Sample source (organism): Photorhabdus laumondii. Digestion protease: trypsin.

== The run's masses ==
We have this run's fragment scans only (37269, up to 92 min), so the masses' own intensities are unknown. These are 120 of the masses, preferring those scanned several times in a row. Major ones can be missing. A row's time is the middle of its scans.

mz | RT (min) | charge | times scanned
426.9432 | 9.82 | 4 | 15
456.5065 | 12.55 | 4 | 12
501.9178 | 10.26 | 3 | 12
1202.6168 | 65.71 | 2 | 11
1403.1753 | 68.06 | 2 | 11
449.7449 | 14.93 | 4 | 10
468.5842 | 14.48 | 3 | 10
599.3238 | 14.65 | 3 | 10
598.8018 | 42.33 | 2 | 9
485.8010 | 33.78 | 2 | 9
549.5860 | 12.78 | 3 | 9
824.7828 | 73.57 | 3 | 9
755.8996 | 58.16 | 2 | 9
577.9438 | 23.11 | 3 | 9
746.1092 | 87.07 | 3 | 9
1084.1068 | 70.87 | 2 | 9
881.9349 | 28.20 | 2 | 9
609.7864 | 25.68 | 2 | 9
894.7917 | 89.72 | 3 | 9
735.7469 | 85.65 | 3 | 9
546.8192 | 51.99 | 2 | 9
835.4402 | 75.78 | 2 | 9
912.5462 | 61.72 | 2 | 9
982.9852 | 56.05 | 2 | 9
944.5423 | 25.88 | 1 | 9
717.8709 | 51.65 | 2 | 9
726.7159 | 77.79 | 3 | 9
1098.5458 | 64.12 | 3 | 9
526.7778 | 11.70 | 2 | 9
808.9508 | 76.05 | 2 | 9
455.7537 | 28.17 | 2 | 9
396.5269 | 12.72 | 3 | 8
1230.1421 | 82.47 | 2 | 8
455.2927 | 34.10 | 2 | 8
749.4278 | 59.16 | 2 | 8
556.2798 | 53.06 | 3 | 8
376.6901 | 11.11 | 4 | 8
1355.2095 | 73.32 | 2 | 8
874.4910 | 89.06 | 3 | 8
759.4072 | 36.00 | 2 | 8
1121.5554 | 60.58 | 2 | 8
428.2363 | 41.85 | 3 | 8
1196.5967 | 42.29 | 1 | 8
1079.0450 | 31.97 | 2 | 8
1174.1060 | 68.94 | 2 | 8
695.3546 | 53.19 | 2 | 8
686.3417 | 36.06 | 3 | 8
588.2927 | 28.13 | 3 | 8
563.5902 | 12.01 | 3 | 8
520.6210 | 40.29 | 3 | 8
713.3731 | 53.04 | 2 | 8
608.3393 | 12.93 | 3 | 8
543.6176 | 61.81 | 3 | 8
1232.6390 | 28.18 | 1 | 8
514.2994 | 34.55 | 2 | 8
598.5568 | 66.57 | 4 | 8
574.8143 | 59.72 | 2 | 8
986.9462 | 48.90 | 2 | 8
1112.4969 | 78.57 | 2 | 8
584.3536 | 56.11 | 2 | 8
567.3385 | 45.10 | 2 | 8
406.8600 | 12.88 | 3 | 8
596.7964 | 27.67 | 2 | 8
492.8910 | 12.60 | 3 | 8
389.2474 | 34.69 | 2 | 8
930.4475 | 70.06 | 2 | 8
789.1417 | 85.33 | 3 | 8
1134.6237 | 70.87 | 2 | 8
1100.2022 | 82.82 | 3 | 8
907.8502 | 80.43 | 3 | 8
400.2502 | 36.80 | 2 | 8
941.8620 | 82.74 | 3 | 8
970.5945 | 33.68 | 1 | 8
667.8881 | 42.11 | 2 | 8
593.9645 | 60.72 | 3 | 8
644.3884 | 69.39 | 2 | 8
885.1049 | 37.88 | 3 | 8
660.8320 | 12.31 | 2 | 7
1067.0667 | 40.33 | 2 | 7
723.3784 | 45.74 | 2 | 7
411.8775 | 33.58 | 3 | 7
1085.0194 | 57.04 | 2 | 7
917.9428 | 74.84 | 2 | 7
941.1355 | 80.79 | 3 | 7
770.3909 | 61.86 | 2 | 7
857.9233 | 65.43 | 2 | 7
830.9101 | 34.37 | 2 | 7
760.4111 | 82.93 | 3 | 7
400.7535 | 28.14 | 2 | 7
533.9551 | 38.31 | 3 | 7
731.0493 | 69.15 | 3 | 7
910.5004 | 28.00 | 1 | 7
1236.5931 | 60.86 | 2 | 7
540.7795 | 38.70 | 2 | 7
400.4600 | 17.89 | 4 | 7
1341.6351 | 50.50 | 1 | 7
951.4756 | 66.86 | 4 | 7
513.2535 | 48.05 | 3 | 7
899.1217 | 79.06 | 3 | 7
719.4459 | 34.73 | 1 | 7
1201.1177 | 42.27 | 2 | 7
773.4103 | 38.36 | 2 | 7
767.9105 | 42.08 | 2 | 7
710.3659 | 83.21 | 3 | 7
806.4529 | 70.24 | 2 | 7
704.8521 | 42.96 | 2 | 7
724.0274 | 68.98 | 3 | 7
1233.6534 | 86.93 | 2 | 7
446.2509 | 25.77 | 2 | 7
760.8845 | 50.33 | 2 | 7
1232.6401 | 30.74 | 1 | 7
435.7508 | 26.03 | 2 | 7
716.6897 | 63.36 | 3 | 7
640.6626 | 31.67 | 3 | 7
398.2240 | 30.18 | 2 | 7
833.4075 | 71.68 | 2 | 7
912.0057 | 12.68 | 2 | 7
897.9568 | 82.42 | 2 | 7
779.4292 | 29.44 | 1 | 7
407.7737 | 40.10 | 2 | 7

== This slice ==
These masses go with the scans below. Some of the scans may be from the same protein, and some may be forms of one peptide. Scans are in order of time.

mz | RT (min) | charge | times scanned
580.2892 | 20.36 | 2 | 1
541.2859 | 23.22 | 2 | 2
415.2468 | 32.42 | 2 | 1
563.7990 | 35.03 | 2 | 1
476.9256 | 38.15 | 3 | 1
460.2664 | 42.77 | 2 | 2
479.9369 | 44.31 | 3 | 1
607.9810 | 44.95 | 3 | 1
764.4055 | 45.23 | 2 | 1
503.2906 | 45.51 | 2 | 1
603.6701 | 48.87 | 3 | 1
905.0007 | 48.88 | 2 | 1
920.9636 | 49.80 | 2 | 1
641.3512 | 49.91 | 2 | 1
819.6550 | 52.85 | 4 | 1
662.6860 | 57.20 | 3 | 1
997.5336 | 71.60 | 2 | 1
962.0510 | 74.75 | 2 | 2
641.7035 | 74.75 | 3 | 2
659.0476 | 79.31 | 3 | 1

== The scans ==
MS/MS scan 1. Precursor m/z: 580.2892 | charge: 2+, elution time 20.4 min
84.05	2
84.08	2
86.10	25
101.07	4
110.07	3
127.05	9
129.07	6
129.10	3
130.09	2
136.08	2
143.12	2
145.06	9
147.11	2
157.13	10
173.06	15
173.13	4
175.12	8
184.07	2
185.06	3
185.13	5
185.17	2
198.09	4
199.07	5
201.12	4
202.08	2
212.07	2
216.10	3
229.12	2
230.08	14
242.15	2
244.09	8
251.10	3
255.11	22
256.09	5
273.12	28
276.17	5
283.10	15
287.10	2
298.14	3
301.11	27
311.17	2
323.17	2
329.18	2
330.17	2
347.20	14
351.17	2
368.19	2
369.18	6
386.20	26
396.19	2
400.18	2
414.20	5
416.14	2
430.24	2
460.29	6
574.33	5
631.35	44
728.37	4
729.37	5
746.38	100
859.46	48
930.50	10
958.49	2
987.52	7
Best match: QEDRDLIDR, less likely, 30% or QERDDLIDR, less likely, 10%
The order of two neighbouring residues is in doubt.
Annotated peaks (first sequence): immonium E-H2O at 84.05, immonium L/I at 86.10, a1 at 101.07, y1 at 175.12, y2-NH3 at 273.12, y3-NH3 at 386.20, y5 at 631.35

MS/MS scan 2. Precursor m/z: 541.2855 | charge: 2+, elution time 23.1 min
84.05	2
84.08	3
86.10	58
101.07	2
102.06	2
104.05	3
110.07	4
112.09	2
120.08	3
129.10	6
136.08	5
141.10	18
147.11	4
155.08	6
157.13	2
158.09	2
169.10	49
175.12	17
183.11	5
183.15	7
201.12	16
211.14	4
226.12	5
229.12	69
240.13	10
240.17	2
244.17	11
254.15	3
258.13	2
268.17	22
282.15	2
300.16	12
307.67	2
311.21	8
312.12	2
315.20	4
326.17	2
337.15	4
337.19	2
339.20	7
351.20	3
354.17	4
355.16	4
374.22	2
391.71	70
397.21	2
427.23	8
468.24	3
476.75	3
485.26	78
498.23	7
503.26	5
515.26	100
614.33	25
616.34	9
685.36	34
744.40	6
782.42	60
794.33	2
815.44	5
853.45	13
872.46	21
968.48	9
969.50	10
Best match: LDAPAVPNER, almost certain, 99%
Annotated peaks: immonium E-H2O at 84.05, immonium L/I at 86.10, immonium E at 102.06, immonium R-NH3 at 112.09, internal AP-CO at 141.10, y1-NH3 at 158.09, internal AP at 169.10, y1 at 175.12, a2 at 201.12, b2 at 229.12, internal APA at 240.13, b3-H2O at 282.15, b3 at 300.16, y5(2+) at 307.67, internal DAPA at 355.16, y7(2+) at 391.71, b4 at 397.21, y8(2+) at 427.23, b5 at 468.24, y4-NH3 at 498.23, y4 at 515.26, y5 at 614.33, y6 at 685.36, y7 at 782.42, y8 at 853.45, y9 at 968.48
Probable second peptide in the scan: LPGAQLEQAR (2+, m/z 541.80): b2 at 211.14, b3 at 268.17, b4 at 339.20, y3 at 374.22, y4 at 503.26, y5 at 616.34, y6 at 744.40, y7 at 815.44, y8 at 872.46, y9 at 969.50

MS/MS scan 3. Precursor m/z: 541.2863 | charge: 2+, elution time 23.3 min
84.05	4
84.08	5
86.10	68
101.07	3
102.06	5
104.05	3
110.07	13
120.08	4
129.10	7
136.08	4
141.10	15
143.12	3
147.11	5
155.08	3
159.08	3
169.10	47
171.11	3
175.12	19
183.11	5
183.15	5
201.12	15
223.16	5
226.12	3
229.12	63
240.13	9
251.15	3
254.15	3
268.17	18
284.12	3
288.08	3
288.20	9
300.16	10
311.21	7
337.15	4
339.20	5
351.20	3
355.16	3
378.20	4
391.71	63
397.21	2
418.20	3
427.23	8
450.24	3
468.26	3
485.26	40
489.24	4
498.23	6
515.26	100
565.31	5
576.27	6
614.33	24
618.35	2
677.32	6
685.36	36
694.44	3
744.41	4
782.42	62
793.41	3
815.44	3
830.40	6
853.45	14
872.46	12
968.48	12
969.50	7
The same precursor as scan 2 and at about the same time. Shared peaks include scan 2's y4, y5, y6, y7, y7(2+), y8, y8(2+) and y9.
Best match: LDAPAVPNER, almost certain, 99%
Annotated peaks: immonium E-H2O at 84.05, immonium L/I at 86.10, immonium E at 102.06, internal AP-CO at 141.10, internal AV-CO at 143.12, internal AP at 169.10, internal AV at 171.11, y1 at 175.12, a2 at 201.12, b2 at 229.12, internal APA at 240.13, internal DAP at 284.12, b3 at 300.16, internal DAPA at 355.16, y7(2+) at 391.71, b4 at 397.21, y3 at 418.20, y8(2+) at 427.23, y4-NH3 at 498.23, y4 at 515.26, y5 at 614.33, y6 at 685.36, y7 at 782.42, y8 at 853.45, y9 at 968.48, y9 iso1 at 969.50
Probable second peptide in the scan: LPGAQLEQAR (2+, m/z 541.80): b3 at 268.17, b4 at 339.20, y6 at 744.41, y7 at 815.44, y8 at 872.46

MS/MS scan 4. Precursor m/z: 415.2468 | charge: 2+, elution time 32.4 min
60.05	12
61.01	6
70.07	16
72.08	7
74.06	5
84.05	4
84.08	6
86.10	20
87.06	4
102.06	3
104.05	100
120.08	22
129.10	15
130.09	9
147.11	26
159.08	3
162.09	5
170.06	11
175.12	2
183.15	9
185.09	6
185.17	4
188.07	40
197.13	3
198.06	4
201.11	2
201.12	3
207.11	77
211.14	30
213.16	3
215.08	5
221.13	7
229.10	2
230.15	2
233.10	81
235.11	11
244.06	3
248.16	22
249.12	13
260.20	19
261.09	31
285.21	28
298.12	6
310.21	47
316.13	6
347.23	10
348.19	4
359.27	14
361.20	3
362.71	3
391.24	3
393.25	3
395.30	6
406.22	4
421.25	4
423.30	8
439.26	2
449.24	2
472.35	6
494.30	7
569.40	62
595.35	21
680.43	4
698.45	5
Best match: MEPLVIK, almost certain, 99%
Annotated peaks: immonium P at 70.07, immonium V at 72.08, immonium E-H2O at 84.05, immonium K-NH3 at 84.08, immonium L/I at 86.10, immonium E at 102.06, immonium M at 104.05, y1-H2O at 129.10, y1-NH3 at 130.09, y1 at 147.11, internal PL-CO at 183.15, internal LV-CO at 185.17, internal PL at 211.14, internal LV at 213.16, a2 at 233.10, y2 at 260.20, b2 at 261.09, y5(2+) at 285.21, internal PLV at 310.21, y3 at 359.27, internal PLVI at 423.30, internal EPLV at 439.26, y4 at 472.35, y5 at 569.40, y6-H2O at 680.43, y6 at 698.45

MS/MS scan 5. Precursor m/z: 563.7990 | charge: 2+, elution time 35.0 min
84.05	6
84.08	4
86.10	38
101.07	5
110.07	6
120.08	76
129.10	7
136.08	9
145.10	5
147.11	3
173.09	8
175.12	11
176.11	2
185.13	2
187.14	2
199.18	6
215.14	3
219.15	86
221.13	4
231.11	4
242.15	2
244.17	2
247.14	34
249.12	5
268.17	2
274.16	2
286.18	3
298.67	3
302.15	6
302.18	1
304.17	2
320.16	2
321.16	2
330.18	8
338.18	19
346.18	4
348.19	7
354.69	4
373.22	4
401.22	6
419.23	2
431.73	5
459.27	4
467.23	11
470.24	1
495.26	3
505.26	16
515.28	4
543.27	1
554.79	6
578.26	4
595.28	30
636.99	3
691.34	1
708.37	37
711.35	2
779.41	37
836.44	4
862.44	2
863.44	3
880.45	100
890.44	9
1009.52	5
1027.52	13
Best match: VFTALQEYR, almost certain, 99%
Annotated peaks: immonium E-H2O at 84.05, immonium L/I at 86.10, immonium Q at 101.07, immonium F at 120.08, immonium Y at 136.08, internal TA-CO at 145.10, internal TA at 173.09, y1 at 175.12, internal AL at 185.13, a2 at 219.15, internal FT-CO at 221.13, internal FT-H2O at 231.11, internal LQ at 242.15, b2 at 247.14, internal FT at 249.12, internal TAL-H2O at 268.17, internal TAL at 286.18, internal FTA-H2O at 302.15, internal FTA at 320.16, y2-NH3 at 321.16, b3-H2O at 330.18, y2 at 338.18, b3 at 348.19, y5(2+) at 354.69, b4-H2O at 401.22, b4 at 419.23, y7-H2O(2+) at 431.73, y3 at 467.23, y8-H2O(2+) at 505.26, precursor-H2O(2+) at 554.79, y4-NH3 at 578.26, y4 at 595.28, y5-NH3 at 691.34, y5 at 708.37, y6 at 779.41, y7-H2O at 862.44, y7 at 880.45, y8-H2O at 1009.52, y8 at 1027.52

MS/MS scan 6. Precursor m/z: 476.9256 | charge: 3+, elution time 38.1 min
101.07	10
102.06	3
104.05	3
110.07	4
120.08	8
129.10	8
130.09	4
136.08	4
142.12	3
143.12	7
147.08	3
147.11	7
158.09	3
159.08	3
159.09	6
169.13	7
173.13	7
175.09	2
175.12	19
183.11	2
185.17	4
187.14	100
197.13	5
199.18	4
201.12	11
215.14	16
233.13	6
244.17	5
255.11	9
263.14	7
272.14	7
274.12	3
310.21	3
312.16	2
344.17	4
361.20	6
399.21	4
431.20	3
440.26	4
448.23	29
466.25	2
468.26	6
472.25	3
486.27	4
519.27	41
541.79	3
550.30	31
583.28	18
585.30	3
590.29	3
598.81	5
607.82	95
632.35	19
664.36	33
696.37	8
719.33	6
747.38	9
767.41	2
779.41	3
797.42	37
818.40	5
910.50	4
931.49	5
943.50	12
Best match: TLDRPVDIASWR, almost certain, 99%
Annotated peaks: y1-NH3 at 158.09, internal AS at 159.08, immonium W at 159.09, y1 at 175.12, a2 at 187.14, b2-H2O at 197.13, b2 at 215.14, internal DR at 272.14, internal SW at 274.12, b3-H2O at 312.16, y2-NH3 at 344.17, y2 at 361.20, b7(2+) at 399.21, y3-NH3 at 431.20, y3 at 448.23, b4-H2O at 468.26, y8(2+) at 472.25, b4 at 486.27, y4 at 519.27, y9-NH3(2+) at 541.79, y9(2+) at 550.30, y10-H2O(2+) at 598.81, y10(2+) at 607.82, y5 at 632.35, y11(2+) at 664.36, y6 at 747.38, b7-H2O at 779.41, b7 at 797.42, b8 at 910.50, y8 at 943.50

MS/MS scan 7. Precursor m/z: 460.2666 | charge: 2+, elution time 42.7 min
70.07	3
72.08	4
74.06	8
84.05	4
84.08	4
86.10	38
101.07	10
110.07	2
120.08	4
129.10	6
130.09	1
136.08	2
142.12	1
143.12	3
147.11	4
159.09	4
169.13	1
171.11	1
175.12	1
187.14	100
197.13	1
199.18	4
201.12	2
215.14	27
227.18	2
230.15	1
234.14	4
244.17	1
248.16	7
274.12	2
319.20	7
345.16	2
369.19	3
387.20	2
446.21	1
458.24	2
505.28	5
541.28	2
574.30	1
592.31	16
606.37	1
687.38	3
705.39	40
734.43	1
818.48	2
Best match: TLLSWATK, almost certain, 99%
Annotated peaks: a1 at 74.06, immonium K-NH3 at 84.08, immonium L/I at 86.10, y1-H2O at 129.10, y1-NH3 at 130.09, y1 at 147.11, immonium W at 159.09, a2 at 187.14, b2-H2O at 197.13, internal LL-CO at 199.18, internal LS at 201.12, b2 at 215.14, internal LL at 227.18, y2-H2O at 230.15, y2 at 248.16, internal SW at 274.12, y3 at 319.20, internal SWA at 345.16, internal LSW-H2O at 369.19, internal LSW at 387.20, internal SWAT at 446.21, internal LSWA at 458.24, y4 at 505.28, y5-H2O at 574.30, y5 at 592.31, y6-H2O at 687.38, y6 at 705.39, y7 at 818.48

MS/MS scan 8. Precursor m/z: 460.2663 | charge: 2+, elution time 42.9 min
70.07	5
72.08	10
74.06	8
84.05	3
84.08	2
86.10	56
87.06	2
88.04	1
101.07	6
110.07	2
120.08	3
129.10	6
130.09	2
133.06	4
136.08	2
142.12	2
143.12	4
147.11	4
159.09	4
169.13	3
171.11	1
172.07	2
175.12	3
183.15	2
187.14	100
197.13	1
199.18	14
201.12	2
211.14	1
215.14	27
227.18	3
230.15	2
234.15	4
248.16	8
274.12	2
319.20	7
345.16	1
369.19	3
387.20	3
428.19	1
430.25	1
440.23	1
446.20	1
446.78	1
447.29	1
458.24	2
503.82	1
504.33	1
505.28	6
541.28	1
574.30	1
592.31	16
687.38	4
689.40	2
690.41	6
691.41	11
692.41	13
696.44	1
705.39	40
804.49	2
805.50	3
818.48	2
The same precursor as scan 7 and at about the same time. The peaks in common include that scan's b2, y1, y2, y3, y4, y5, y6 and y7.
Best match: TLLSWATK, almost certain, 99%
Annotated peaks: a1 at 74.06, immonium K-NH3 at 84.08, immonium L/I at 86.10, y1-H2O at 129.10, y1-NH3 at 130.09, y1 at 147.11, immonium W at 159.09, a2 at 187.14, b2-H2O at 197.13, internal LL-CO at 199.18, internal LS at 201.12, b2 at 215.14, internal LL at 227.18, y2-H2O at 230.15, y2 at 248.16, internal SW at 274.12, y3 at 319.20, internal SWA at 345.16, internal LSW-H2O at 369.19, internal LSW at 387.20, internal SWAT at 446.20, internal LSWA at 458.24, y4 at 505.28, y5-H2O at 574.30, y5 at 592.31, y6-H2O at 687.38, y6 at 705.39, y7 at 818.48

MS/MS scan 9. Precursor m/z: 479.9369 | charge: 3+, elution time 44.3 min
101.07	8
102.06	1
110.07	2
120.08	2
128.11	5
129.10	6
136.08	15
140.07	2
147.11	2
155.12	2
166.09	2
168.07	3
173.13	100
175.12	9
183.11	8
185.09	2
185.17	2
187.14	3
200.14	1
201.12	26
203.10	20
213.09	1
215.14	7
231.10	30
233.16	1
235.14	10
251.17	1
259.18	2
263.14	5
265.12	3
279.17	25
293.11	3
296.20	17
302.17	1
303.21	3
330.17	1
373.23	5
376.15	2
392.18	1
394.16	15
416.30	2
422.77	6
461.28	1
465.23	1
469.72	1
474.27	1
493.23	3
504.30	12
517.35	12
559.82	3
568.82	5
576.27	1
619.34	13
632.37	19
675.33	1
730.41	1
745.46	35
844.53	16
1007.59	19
Best match: TVTEYVLDTIKR, almost certain, 99%
Annotated peaks: immonium E at 102.06, immonium Y at 136.08, a2 at 173.13, y1 at 175.12, b2-H2O at 183.11, internal TI-CO at 187.14, y3-NH3(2+) at 200.14, b2 at 201.12, internal TE-CO at 203.10, internal TE-H2O at 213.09, internal TI at 215.14, internal TE at 231.10, internal YV-CO at 235.14, y4(2+) at 259.18, internal YV at 263.14, internal EY-CO at 265.12, internal EY at 293.11, b3 at 302.17, y2 at 303.21, internal VTE at 330.17, y6(2+) at 373.23, internal TEY-H2O at 376.15, internal EYV at 392.18, internal TEY at 394.16, y3 at 416.30, y7(2+) at 422.77, internal VTEY at 493.23, y8(2+) at 504.30, y4 at 517.35, y9-H2O(2+) at 559.82, y9(2+) at 568.82, b5-H2O at 576.27, y10(2+) at 619.34, y5 at 632.37, b6-H2O at 675.33, y6 at 745.46, y7 at 844.53, y8 at 1007.59

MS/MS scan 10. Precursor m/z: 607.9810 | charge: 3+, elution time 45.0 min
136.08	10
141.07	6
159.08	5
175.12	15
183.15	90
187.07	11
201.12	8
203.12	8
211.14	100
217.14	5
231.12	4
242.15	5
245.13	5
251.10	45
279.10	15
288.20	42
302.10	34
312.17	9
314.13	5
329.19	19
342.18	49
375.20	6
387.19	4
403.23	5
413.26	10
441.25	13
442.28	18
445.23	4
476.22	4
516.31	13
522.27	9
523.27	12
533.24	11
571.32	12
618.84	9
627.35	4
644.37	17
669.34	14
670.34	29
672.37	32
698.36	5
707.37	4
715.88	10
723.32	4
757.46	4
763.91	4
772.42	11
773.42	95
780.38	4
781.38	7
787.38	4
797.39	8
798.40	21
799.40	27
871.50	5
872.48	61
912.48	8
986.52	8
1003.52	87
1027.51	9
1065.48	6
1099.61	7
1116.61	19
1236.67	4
Best match: unidentified

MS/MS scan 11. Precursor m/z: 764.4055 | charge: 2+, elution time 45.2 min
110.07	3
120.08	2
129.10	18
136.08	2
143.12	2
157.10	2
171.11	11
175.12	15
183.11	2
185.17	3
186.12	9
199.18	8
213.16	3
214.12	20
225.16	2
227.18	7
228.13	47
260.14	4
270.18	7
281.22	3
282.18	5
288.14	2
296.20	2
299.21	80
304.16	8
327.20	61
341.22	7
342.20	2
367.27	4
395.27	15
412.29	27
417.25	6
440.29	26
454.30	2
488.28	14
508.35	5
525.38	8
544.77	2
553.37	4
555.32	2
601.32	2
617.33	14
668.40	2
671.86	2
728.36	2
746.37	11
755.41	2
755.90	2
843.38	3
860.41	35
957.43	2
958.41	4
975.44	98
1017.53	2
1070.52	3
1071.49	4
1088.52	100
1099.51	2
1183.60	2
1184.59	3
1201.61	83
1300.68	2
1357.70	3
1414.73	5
Best match: LGGVLLDNEEALER, almost certain, 99%
Annotated peaks: internal GV-CO at 129.10, a2 at 143.12, internal GV at 157.10, b2 at 171.11, y1 at 175.12, internal VL-CO at 185.17, internal LL-CO at 199.18, internal VL at 213.16, internal GGV at 214.12, internal LL at 227.18, b3 at 228.13, internal GVL at 270.18, a4 at 299.21, y2 at 304.16, b4 at 327.20, internal LLD at 342.20, a5 at 412.29, y3 at 417.25, b5 at 440.29, y4 at 488.28, a6 at 525.38, y9(2+) at 544.77, b6 at 553.37, y5 at 617.33, b7 at 668.40, y6-H2O at 728.36, y6 at 746.37, y7-NH3 at 843.38, y7 at 860.41, y8-H2O at 957.43, y8-NH3 at 958.41, y8 at 975.44, y9-H2O at 1070.52, y9-NH3 at 1071.49, y9 at 1088.52, y10-H2O at 1183.60, y10-NH3 at 1184.59, y10 at 1201.61, y11 at 1300.68, y12 at 1357.70, y13 at 1414.73

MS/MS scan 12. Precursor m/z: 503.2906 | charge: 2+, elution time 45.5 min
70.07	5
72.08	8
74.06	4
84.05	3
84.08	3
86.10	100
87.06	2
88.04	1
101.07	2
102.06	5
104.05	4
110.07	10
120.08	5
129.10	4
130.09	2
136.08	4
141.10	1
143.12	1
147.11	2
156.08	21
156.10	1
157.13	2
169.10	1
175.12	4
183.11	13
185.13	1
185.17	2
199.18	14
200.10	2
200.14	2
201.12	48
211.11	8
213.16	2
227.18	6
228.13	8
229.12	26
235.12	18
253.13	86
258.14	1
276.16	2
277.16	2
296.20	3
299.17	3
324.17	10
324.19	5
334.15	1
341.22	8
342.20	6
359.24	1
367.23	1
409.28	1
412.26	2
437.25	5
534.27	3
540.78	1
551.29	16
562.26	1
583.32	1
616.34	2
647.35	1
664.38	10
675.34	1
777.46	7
Best match: LNNILYAGK, more likely than not, 80%
Annotated peaks: immonium K-NH3 at 84.08, immonium L/I at 86.10, immonium N at 87.06, y1-H2O at 129.10, y1-NH3 at 130.09, immonium Y at 136.08, y1 at 147.11, a2 at 200.14, b2-NH3 at 211.11, b2 at 228.13, y3-NH3 at 258.14, y5(2+) at 276.16, b3-H2O at 324.17, y6-NH3(2+) at 324.19, internal NIL at 341.22, b4-H2O at 437.25, y6-NH3 at 647.35, y6 at 664.38

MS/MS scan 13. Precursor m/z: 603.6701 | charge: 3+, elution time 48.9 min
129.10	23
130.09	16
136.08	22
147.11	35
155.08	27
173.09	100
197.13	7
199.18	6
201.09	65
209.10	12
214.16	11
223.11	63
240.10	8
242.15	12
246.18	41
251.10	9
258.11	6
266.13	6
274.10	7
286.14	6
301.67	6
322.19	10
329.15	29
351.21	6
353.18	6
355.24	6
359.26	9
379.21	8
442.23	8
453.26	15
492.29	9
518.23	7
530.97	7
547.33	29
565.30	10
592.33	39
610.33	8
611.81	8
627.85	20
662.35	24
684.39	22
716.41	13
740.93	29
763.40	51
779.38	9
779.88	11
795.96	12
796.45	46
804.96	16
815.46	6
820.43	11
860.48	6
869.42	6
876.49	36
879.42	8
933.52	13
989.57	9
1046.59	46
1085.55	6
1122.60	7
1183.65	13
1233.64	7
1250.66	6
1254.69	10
Best match: AEQLIAHGIITDGMIVK, almost certain, 99%
Annotated peaks: y1-H2O at 129.10, y1-NH3 at 130.09, y1 at 147.11, a2 at 173.09, b2 at 201.09, internal AH at 209.10, internal QL-CO at 214.16, internal EQ-H2O at 240.10, internal QL at 242.15, y2 at 246.18, internal EQ at 258.11, internal AHG at 266.13, internal TDG at 274.10, internal IAH at 322.19, b3 at 329.15, internal QLI at 355.24, y3 at 359.26, internal IAHG at 379.21, b4 at 442.23, y5 at 547.33, y11(2+) at 592.33, y12(2+) at 627.85, y6 at 662.35, y13(2+) at 684.39, y14(2+) at 740.93, y15-H2O(2+) at 795.96, y15-NH3(2+) at 796.45, y15(2+) at 804.96, b8 at 820.43, y16-H2O(2+) at 860.48, y8 at 876.49, b9 at 933.52, y9 at 989.57, b10 at 1046.59, y11 at 1183.65, y12 at 1254.69

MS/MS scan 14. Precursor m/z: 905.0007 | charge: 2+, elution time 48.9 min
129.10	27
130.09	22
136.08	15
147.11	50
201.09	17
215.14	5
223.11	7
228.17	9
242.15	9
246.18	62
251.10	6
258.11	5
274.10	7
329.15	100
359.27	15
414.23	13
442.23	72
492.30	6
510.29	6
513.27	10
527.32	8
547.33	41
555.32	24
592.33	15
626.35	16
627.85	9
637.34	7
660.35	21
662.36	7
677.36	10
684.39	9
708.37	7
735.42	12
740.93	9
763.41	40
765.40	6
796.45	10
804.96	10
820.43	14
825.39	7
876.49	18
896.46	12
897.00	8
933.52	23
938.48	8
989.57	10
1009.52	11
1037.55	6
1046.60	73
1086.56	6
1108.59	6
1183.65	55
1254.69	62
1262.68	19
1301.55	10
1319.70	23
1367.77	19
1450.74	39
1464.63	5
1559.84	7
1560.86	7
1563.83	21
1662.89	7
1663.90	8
The same neutral mass as scan 13, in a different charge state and at about the same time. Shared peaks include scan 13's y9, y11, y11(2+), y12, y12(2+), y13(2+), y14(2+) and y15(2+).
Best match: AEQLIAHGIITDGMIVK, almost certain, 99%
Annotated peaks: y1-H2O at 129.10, y1-NH3 at 130.09, y1 at 147.11, b2 at 201.09, internal IT at 215.14, y2-H2O at 228.17, internal QL at 242.15, y2 at 246.18, internal EQ at 258.11, internal TDG at 274.10, b3 at 329.15, y3 at 359.27, a4 at 414.23, b4 at 442.23, a5 at 527.32, y5 at 547.33, b5 at 555.32, y11(2+) at 592.33, b6 at 626.35, y12(2+) at 627.85, b13(2+) at 660.35, y6 at 662.36, y13(2+) at 684.39, a7 at 735.42, y14(2+) at 740.93, b7 at 763.41, y15-NH3(2+) at 796.45, y15(2+) at 804.96, b8 at 820.43, y8 at 876.49, b9 at 933.52, y9 at 989.57, b10 at 1046.60, y11 at 1183.65, y12 at 1254.69, b12 at 1262.68, b13 at 1319.70, y13 at 1367.77, b14 at 1450.74, b15 at 1563.83, b16 at 1662.89, b16 iso1 at 1663.90

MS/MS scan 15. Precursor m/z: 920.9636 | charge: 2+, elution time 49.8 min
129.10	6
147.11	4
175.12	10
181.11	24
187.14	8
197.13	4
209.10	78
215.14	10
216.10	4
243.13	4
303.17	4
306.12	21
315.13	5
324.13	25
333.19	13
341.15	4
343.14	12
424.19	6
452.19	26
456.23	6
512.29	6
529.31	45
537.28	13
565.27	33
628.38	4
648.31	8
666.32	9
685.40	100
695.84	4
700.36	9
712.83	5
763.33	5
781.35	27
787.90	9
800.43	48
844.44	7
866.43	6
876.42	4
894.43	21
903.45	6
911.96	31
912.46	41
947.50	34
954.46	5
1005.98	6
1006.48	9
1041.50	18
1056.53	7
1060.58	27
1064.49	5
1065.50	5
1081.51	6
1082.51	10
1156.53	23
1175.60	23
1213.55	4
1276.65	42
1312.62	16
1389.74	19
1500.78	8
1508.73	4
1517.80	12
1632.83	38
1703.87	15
Best match: HADQLTDLFN[+0.9840]GVPVGTR, almost certain, 99%
Annotated peaks: y1 at 175.12, a2 at 181.11, internal LT-CO at 187.14, internal VP at 197.13, b2 at 209.10, internal LT at 215.14, b3-H2O at 306.12, internal ADQ at 315.13, b3 at 324.13, y3 at 333.19, a4 at 424.19, b4 at 452.19, y5-NH3 at 512.29, y5 at 529.31, a5 at 537.28, b5 at 565.27, y6 at 628.38, b6-H2O at 648.31, b6 at 666.32, y7 at 685.40, b7-H2O at 763.33, b7 at 781.35, y8 at 800.43, a8 at 866.43, b8-H2O at 876.42, b8 at 894.43, precursor-H2O(2+) at 911.96, precursor-NH3(2+) at 912.46, y9 at 947.50, b9 at 1041.50, y10 at 1060.58, b10 at 1156.53, y11 at 1175.60, b11 at 1213.55, y12 at 1276.65, b12 at 1312.62, y13 at 1389.74, y14-NH3 at 1500.78, b14 at 1508.73, y14 at 1517.80, y15 at 1632.83, y16 at 1703.87

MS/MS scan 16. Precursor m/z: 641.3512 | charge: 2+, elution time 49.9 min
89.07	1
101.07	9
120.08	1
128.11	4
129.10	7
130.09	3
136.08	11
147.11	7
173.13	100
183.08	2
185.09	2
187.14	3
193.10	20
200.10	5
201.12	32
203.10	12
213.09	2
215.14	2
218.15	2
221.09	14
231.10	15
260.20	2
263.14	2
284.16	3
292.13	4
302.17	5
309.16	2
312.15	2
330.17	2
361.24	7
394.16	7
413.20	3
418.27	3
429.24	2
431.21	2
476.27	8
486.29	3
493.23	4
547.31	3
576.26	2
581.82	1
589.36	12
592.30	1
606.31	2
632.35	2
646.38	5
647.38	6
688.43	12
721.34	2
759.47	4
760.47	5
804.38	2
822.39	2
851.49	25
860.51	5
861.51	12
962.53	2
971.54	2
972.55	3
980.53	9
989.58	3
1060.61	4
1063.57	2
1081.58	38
Compared with scan 9, this peptide measures about 156.10 Da lighter. The peaks in common include that scan's b2 and b3. Moved by the same mass: that scan's y2 to 147.11 (y1 here), y3 to 260.20 (y2 here), y4 to 361.24 (y3 here), y5 to 476.27 (y4 here), y6 to 589.36 (y5 here).
Best match: TVTEYVLDTIK, almost certain, 99%
Annotated peaks: y1-H2O at 129.10, y1-NH3 at 130.09, immonium Y at 136.08, y1 at 147.11, a2 at 173.13, internal TI-CO at 187.14, b2 at 201.12, internal TE-CO at 203.10, internal TE-H2O at 213.09, internal TI at 215.14, internal TE at 231.10, y2 at 260.20, internal YV at 263.14, b3-H2O at 284.16, b3 at 302.17, internal VTE-H2O at 312.15, internal VTE at 330.17, y3 at 361.24, internal TEY at 394.16, b4-H2O at 413.20, internal VLDT at 429.24, b4 at 431.21, y4 at 476.27, internal VTEY at 493.23, b5-H2O at 576.26, y10-H2O(2+) at 581.82, y5 at 589.36, precursor-H2O(2+) at 632.35, y6 at 688.43, y7 at 851.49, y8-H2O at 962.53, y8 at 980.53, y9-H2O at 1063.57, y9 at 1081.58
Probable second peptide in the scan: GYAQTIVESLAK (2+, m/z 640.35): y2 at 218.15, b2 at 221.09, b3 at 292.13, y4 at 418.27, y5 at 547.31, y6 at 646.38, y7 at 759.47, y8 at 860.51

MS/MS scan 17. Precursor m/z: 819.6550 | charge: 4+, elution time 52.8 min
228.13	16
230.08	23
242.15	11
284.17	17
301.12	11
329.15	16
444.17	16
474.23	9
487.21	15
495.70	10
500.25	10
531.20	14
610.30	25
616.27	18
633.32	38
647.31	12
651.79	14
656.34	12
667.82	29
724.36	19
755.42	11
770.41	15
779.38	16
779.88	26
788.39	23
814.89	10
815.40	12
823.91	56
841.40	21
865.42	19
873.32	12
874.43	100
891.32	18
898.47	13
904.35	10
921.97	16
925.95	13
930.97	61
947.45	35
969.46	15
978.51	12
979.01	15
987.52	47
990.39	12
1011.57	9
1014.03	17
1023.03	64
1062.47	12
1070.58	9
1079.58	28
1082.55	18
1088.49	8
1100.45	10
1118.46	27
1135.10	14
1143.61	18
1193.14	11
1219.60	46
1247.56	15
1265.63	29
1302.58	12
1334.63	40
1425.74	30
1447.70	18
Best match: unknown

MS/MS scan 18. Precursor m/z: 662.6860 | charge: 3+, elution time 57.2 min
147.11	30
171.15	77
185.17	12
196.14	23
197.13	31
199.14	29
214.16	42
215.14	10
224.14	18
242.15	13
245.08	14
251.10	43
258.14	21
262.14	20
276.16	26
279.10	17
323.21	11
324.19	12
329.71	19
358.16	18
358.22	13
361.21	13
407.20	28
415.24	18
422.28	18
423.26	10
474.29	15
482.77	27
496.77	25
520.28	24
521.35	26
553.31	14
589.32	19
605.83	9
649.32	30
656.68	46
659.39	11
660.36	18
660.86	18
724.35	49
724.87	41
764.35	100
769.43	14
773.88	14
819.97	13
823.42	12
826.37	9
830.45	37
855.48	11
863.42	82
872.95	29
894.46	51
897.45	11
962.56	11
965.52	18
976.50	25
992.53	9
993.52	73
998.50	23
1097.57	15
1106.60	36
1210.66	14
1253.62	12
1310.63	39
Best match: QLVVVHGGGYLVDELMEK, almost certain, 99%
Annotated peaks: y1 at 147.11, internal VV-CO at 171.15, internal VV at 199.14, a2 at 214.16, b2-H2O at 224.14, b2 at 242.15, internal DE at 245.08, y2-H2O at 258.14, y2 at 276.16, b3-H2O at 323.21, b3-NH3 at 324.19, b6-H2O(2+) at 329.71, internal DEL at 358.16, b7-H2O(2+) at 358.22, y3 at 407.20, b9-H2O(2+) at 415.24, b4-H2O at 422.28, b4-NH3 at 423.26, b10-H2O(2+) at 496.77, y4 at 520.28, b5-H2O at 521.35, b11-H2O(2+) at 553.31, y5 at 649.32, precursor-H2O(3+) at 656.68, b6-NH3 at 659.39, b13-H2O(2+) at 660.36, b13-H2O(2+) iso1 at 660.86, y13(2+) at 724.35, y6 at 764.35, y14(2+) at 773.88, y15(2+) at 823.42, b9-NH3 at 830.45, y7 at 863.42, y16(2+) at 872.95, y8 at 976.50, b10-H2O at 992.53, b10-NH3 at 993.52, b11-NH3 at 1106.60, y11 at 1253.62, y12 at 1310.63

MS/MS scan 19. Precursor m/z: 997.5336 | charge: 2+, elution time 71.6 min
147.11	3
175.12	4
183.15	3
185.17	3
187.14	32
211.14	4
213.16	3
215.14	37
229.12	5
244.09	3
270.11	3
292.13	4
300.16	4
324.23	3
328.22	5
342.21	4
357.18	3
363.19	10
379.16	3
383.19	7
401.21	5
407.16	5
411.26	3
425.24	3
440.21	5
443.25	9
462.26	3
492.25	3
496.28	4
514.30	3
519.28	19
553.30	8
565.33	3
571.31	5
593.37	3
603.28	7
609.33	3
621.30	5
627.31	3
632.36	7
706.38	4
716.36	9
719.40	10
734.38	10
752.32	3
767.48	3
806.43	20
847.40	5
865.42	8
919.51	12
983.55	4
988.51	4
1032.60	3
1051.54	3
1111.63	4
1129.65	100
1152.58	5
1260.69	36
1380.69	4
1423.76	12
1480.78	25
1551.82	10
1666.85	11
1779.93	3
Best match: TLLDAGYMPIISSIGVTDK, almost certain, 99%
Annotated peaks: y1 at 147.11, internal PI-CO at 183.15, a2 at 187.14, internal PI at 211.14, b2 at 215.14, internal LD at 229.12, internal DAG at 244.09, internal AGY at 292.13, internal LDA at 300.16, internal PII at 324.23, b3 at 328.22, internal LLD at 342.21, internal LDAG at 357.18, y3 at 363.19, internal DAGY at 407.16, internal PIIS at 411.26, b4-H2O at 425.24, b4 at 443.25, y4 at 462.26, b5-H2O at 496.28, y5 at 519.28, b6-H2O at 553.30, y11(2+) at 565.33, b6 at 571.31, y6 at 632.36, a7 at 706.38, b7-H2O at 716.36, y7 at 719.40, b7 at 734.38, y8 at 806.43, b8-H2O at 847.40, b8 at 865.42, y9 at 919.51, y10 at 1032.60, y11-H2O at 1111.63, y11 at 1129.65, y12 at 1260.69, y13 at 1423.76, y14 at 1480.78, y15 at 1551.82, y16 at 1666.85, y17 at 1779.93

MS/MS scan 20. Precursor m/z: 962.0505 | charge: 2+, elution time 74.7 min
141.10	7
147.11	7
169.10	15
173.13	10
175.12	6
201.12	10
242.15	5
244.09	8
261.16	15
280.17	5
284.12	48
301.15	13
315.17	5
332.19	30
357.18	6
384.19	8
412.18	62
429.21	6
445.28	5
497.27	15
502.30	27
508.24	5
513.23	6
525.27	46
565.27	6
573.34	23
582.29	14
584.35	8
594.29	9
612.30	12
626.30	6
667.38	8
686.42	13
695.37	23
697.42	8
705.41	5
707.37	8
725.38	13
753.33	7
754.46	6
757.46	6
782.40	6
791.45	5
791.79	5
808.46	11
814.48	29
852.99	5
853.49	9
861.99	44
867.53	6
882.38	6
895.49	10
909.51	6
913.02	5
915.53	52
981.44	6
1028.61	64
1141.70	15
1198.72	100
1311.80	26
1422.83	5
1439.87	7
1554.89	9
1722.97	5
Best match: VTPADQIGIITGALAGIANK, almost certain, 99%
Annotated peaks: internal PA-CO at 141.10, y1 at 147.11, internal PA at 169.10, a2 at 173.13, b2 at 201.12, internal QI at 242.15, internal DQ at 244.09, y2 at 261.16, b3-H2O at 280.17, internal PAD at 284.12, y3-NH3 at 315.17, y3 at 332.19, internal DQI at 357.18, internal PADQ at 412.18, y4 at 445.28, y5 at 502.30, internal PADQI at 525.27, y6 at 573.34, internal PADQIG at 582.29, b6-H2O at 594.29, b6 at 612.30, y7 at 686.42, b7-H2O at 707.37, b7 at 725.38, y8 at 757.46, b8 at 782.40, y9 at 814.48, y18-H2O(2+) at 852.99, y18-NH3(2+) at 853.49, y18(2+) at 861.99, b9 at 895.49, y10 at 915.53, y11 at 1028.61, y12 at 1141.70, y13 at 1198.72, y14 at 1311.80, y15-NH3 at 1422.83, y15 at 1439.87, y16 at 1554.89, y18 at 1722.97

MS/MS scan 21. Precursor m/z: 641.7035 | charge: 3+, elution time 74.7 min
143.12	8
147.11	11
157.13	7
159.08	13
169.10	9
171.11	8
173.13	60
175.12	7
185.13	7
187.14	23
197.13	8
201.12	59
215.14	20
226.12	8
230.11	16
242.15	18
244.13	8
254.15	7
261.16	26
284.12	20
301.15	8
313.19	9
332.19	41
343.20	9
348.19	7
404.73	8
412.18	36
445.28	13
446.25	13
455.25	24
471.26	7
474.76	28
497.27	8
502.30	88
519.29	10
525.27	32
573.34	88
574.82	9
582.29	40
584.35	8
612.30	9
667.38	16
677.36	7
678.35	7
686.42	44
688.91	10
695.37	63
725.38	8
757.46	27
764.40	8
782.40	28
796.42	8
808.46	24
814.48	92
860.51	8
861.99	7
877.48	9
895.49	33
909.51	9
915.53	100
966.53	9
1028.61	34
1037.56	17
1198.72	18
Same neutral mass as scan 20, in a different charge state and at about the same time. Recurring here: that scan's y6, y7, y8, y9, y10, y11, y13 and y18(2+).
Best match: VTPADQIGIITGALAGIANK, almost certain, 99%
Annotated peaks: internal IG-CO at 143.12, y1 at 147.11, internal AL-CO at 157.13, internal TG at 159.08, internal PA at 169.10, internal IG at 171.11, a2 at 173.13, internal AL at 185.13, internal IT-CO at 187.14, internal IT-H2O at 197.13, b2 at 201.12, internal IT at 215.14, internal TGA at 230.11, internal QI at 242.15, y2-NH3 at 244.13, y2 at 261.16, internal PAD at 284.12, internal GALA at 313.19, y3 at 332.19, internal ITGA at 343.20, internal PADQ at 412.18, y4 at 445.28, y5 at 502.30, internal PADQI at 525.27, y6 at 573.34, internal PADQIG at 582.29, b6 at 612.30, y7 at 686.42, b7 at 725.38, y8 at 757.46, b8-H2O at 764.40, b8 at 782.40, y9 at 814.48, y18(2+) at 861.99, b9-H2O at 877.48, b9 at 895.49, y10 at 915.53, y11 at 1028.61, y13 at 1198.72

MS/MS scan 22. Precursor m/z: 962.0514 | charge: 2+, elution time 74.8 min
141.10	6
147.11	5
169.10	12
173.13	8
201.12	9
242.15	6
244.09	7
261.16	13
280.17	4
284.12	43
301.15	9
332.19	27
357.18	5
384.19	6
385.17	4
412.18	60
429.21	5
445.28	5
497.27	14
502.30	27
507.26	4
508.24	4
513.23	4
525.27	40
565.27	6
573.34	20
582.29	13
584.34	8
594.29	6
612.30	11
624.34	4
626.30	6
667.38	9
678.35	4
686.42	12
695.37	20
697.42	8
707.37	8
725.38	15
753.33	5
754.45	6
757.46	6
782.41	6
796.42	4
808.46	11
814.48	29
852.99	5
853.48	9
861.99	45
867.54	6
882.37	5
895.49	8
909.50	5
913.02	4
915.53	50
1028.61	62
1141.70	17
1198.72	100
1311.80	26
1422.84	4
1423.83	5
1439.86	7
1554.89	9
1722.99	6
The same neutral mass as scan 21, at another charge and at about the same time. Shared peaks include that scan's y6, y7, y8, y9, y10, y11, y13 and y18(2+).
Best match: VTPADQIGIITGALAGIANK, almost certain, 99%
Annotated peaks: internal PA-CO at 141.10, y1 at 147.11, internal PA at 169.10, a2 at 173.13, b2 at 201.12, internal QI at 242.15, internal DQ at 244.09, y2 at 261.16, b3-H2O at 280.17, internal PAD at 284.12, y3 at 332.19, internal DQI at 357.18, internal TPAD at 385.17, internal PADQ at 412.18, y4 at 445.28, y5 at 502.30, internal PADQI at 525.27, y6 at 573.34, internal PADQIG at 582.29, b6-H2O at 594.29, b6 at 612.30, y7 at 686.42, b7-H2O at 707.37, b7 at 725.38, y8 at 757.46, b8 at 782.41, y9 at 814.48, y18-H2O(2+) at 852.99, y18-NH3(2+) at 853.48, y18(2+) at 861.99, b9 at 895.49, y10 at 915.53, y11 at 1028.61, y12 at 1141.70, y13 at 1198.72, y14 at 1311.80, y15-NH3 at 1422.84, y15-NH3 iso1 at 1423.83, y15 at 1439.86, y16 at 1554.89, y18 at 1722.99

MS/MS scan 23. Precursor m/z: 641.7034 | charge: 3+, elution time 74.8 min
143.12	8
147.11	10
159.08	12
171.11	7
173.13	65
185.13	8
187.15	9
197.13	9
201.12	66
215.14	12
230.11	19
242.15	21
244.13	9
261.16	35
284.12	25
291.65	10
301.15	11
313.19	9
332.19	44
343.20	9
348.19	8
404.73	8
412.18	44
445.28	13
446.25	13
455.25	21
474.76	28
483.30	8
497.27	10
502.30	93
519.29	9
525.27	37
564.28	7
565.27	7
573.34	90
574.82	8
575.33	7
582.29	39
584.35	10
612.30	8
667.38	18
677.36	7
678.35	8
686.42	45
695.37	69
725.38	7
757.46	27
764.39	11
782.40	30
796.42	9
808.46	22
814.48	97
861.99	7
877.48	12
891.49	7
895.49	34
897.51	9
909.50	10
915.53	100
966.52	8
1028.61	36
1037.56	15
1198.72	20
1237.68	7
The same neutral mass as scan 22, at another charge and at about the same time. Recurring here: scan 22's y6, y7, y8, y9, y10, y11, y13 and y18(2+).
Best match: VTPADQIGIITGALAGIANK, almost certain, 99%
Annotated peaks: internal IG-CO at 143.12, y1 at 147.11, internal TG at 159.08, internal IG at 171.11, a2 at 173.13, internal AL at 185.13, internal IT-CO at 187.15, internal IT-H2O at 197.13, b2 at 201.12, internal IT at 215.14, internal TGA at 230.11, internal QI at 242.15, y2-NH3 at 244.13, y2 at 261.16, internal PAD at 284.12, internal GALA at 313.19, y3 at 332.19, internal ITGA at 343.20, internal PADQ at 412.18, y4 at 445.28, y5 at 502.30, internal PADQI at 525.27, y6 at 573.34, internal PADQIG at 582.29, b6 at 612.30, y7 at 686.42, b7 at 725.38, y8 at 757.46, b8-H2O at 764.39, b8 at 782.40, y9 at 814.48, y18(2+) at 861.99, b9-H2O at 877.48, b9 at 895.49, y10-H2O at 897.51, y10 at 915.53, y11 at 1028.61, y13 at 1198.72, b13 at 1237.68

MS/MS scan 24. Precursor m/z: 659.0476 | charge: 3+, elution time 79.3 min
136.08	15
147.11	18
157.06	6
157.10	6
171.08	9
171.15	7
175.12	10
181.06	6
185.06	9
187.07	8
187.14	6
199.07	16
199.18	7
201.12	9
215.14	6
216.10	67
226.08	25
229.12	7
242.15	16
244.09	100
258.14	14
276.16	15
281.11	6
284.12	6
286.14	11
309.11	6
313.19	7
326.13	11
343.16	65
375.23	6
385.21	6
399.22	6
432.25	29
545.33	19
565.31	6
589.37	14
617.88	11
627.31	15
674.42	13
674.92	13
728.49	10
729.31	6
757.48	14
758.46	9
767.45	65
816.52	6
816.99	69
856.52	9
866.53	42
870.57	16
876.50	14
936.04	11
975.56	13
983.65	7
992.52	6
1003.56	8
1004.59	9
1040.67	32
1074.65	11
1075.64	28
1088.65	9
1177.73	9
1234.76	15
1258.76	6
Best match: NEVVGEIGHGLLVLLGVEK, almost certain, 99%
Annotated peaks: y1 at 147.11, internal VG at 157.10, internal GE at 187.07, internal EV-CO at 201.12, a2 at 216.10, b2-H2O at 226.08, internal EV at 229.12, b2 at 244.09, y2-H2O at 258.14, y2 at 276.16, internal VGE at 286.14, b3-NH3 at 326.13, b3 at 343.16, y3 at 375.23, internal EVVG at 385.21, internal VGEI at 399.22, y4 at 432.25, y5 at 545.33, y11(2+) at 589.37, y12(2+) at 617.88, y13(2+) at 674.42, y13(2+) iso1 at 674.92, y7 at 757.48, y15(2+) at 767.45, y16(2+) at 816.99, y17(2+) at 866.53, y8 at 870.57, y9 at 983.65, y10 at 1040.67, y11 at 1177.73, y12 at 1234.76

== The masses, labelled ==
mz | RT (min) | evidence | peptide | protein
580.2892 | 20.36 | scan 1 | QEDRDLIDR (only a guess) | DUF1778 domain-containing protein (A0A6L9JRY2), if the peptide is right
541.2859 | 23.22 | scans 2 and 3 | LDAPAVPNER | DUF1778 domain-containing protein (A0A6L9JRY2)
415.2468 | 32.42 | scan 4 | MEPLVIK | argB
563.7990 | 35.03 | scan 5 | VFTALQEYR | argB
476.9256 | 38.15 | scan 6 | TLDRPVDIASWR | argB
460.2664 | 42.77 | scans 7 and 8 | TLLSWATK | argB
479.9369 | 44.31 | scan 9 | TVTEYVLDTIKR | DUF1778 domain-containing protein (A0A6L9JRY2)
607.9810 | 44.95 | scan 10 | not assigned | -
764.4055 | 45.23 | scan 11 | LGGVLLDNEEALER | argB
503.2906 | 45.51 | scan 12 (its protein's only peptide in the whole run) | LNNILYAGK (uncertain) | Photorhabdus luminescens subsp. laumondii TTO1 complete genome segment 2/17 (Q7N9I0), if the peptide is right (rests on one peptide)
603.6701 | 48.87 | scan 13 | AEQLIAHGIITDGMIVK | argB
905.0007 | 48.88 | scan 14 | AEQLIAHGIITDGMIVK | argB
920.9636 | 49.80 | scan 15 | HADQLTDLFN[+0.9840]GVPVGTR | argB
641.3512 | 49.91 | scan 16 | TVTEYVLDTIK | DUF1778 domain-containing protein (A0A6L9JRY2)
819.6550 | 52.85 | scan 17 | not assigned | -
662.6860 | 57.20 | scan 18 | QLVVVHGGGYLVDELMEK | argB
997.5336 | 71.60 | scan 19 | TLLDAGYMPIISSIGVTDK | argB
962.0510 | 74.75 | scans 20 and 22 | VTPADQIGIITGALAGIANK | argB
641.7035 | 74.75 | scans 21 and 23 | VTPADQIGIITGALAGIANK | argB
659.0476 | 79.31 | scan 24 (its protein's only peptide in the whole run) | NEVVGEIGHGLLVLLGVEK | dtd (rests on one peptide)

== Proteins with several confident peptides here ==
- Scans 2, 3, 9 and 16: 3 peptides of DUF1778 domain-containing protein (GPY51_23070, A0A6L9JRY2). These scans cover residues 35-46 and 72-81 of its 92 residues. Scan 1 may belong here too.
- Scans 4, 5, 6, 7, 8, 11, 13, 14, 15, 18, 19, 20, 21, 22 and 23: 10 peptides of Acetylglutamate kinase (argB, Q7MYD7). These scans cover residues 1-30, 36-53, 66-93, 134-152, 200-216 and 226-254 of its 257 residues.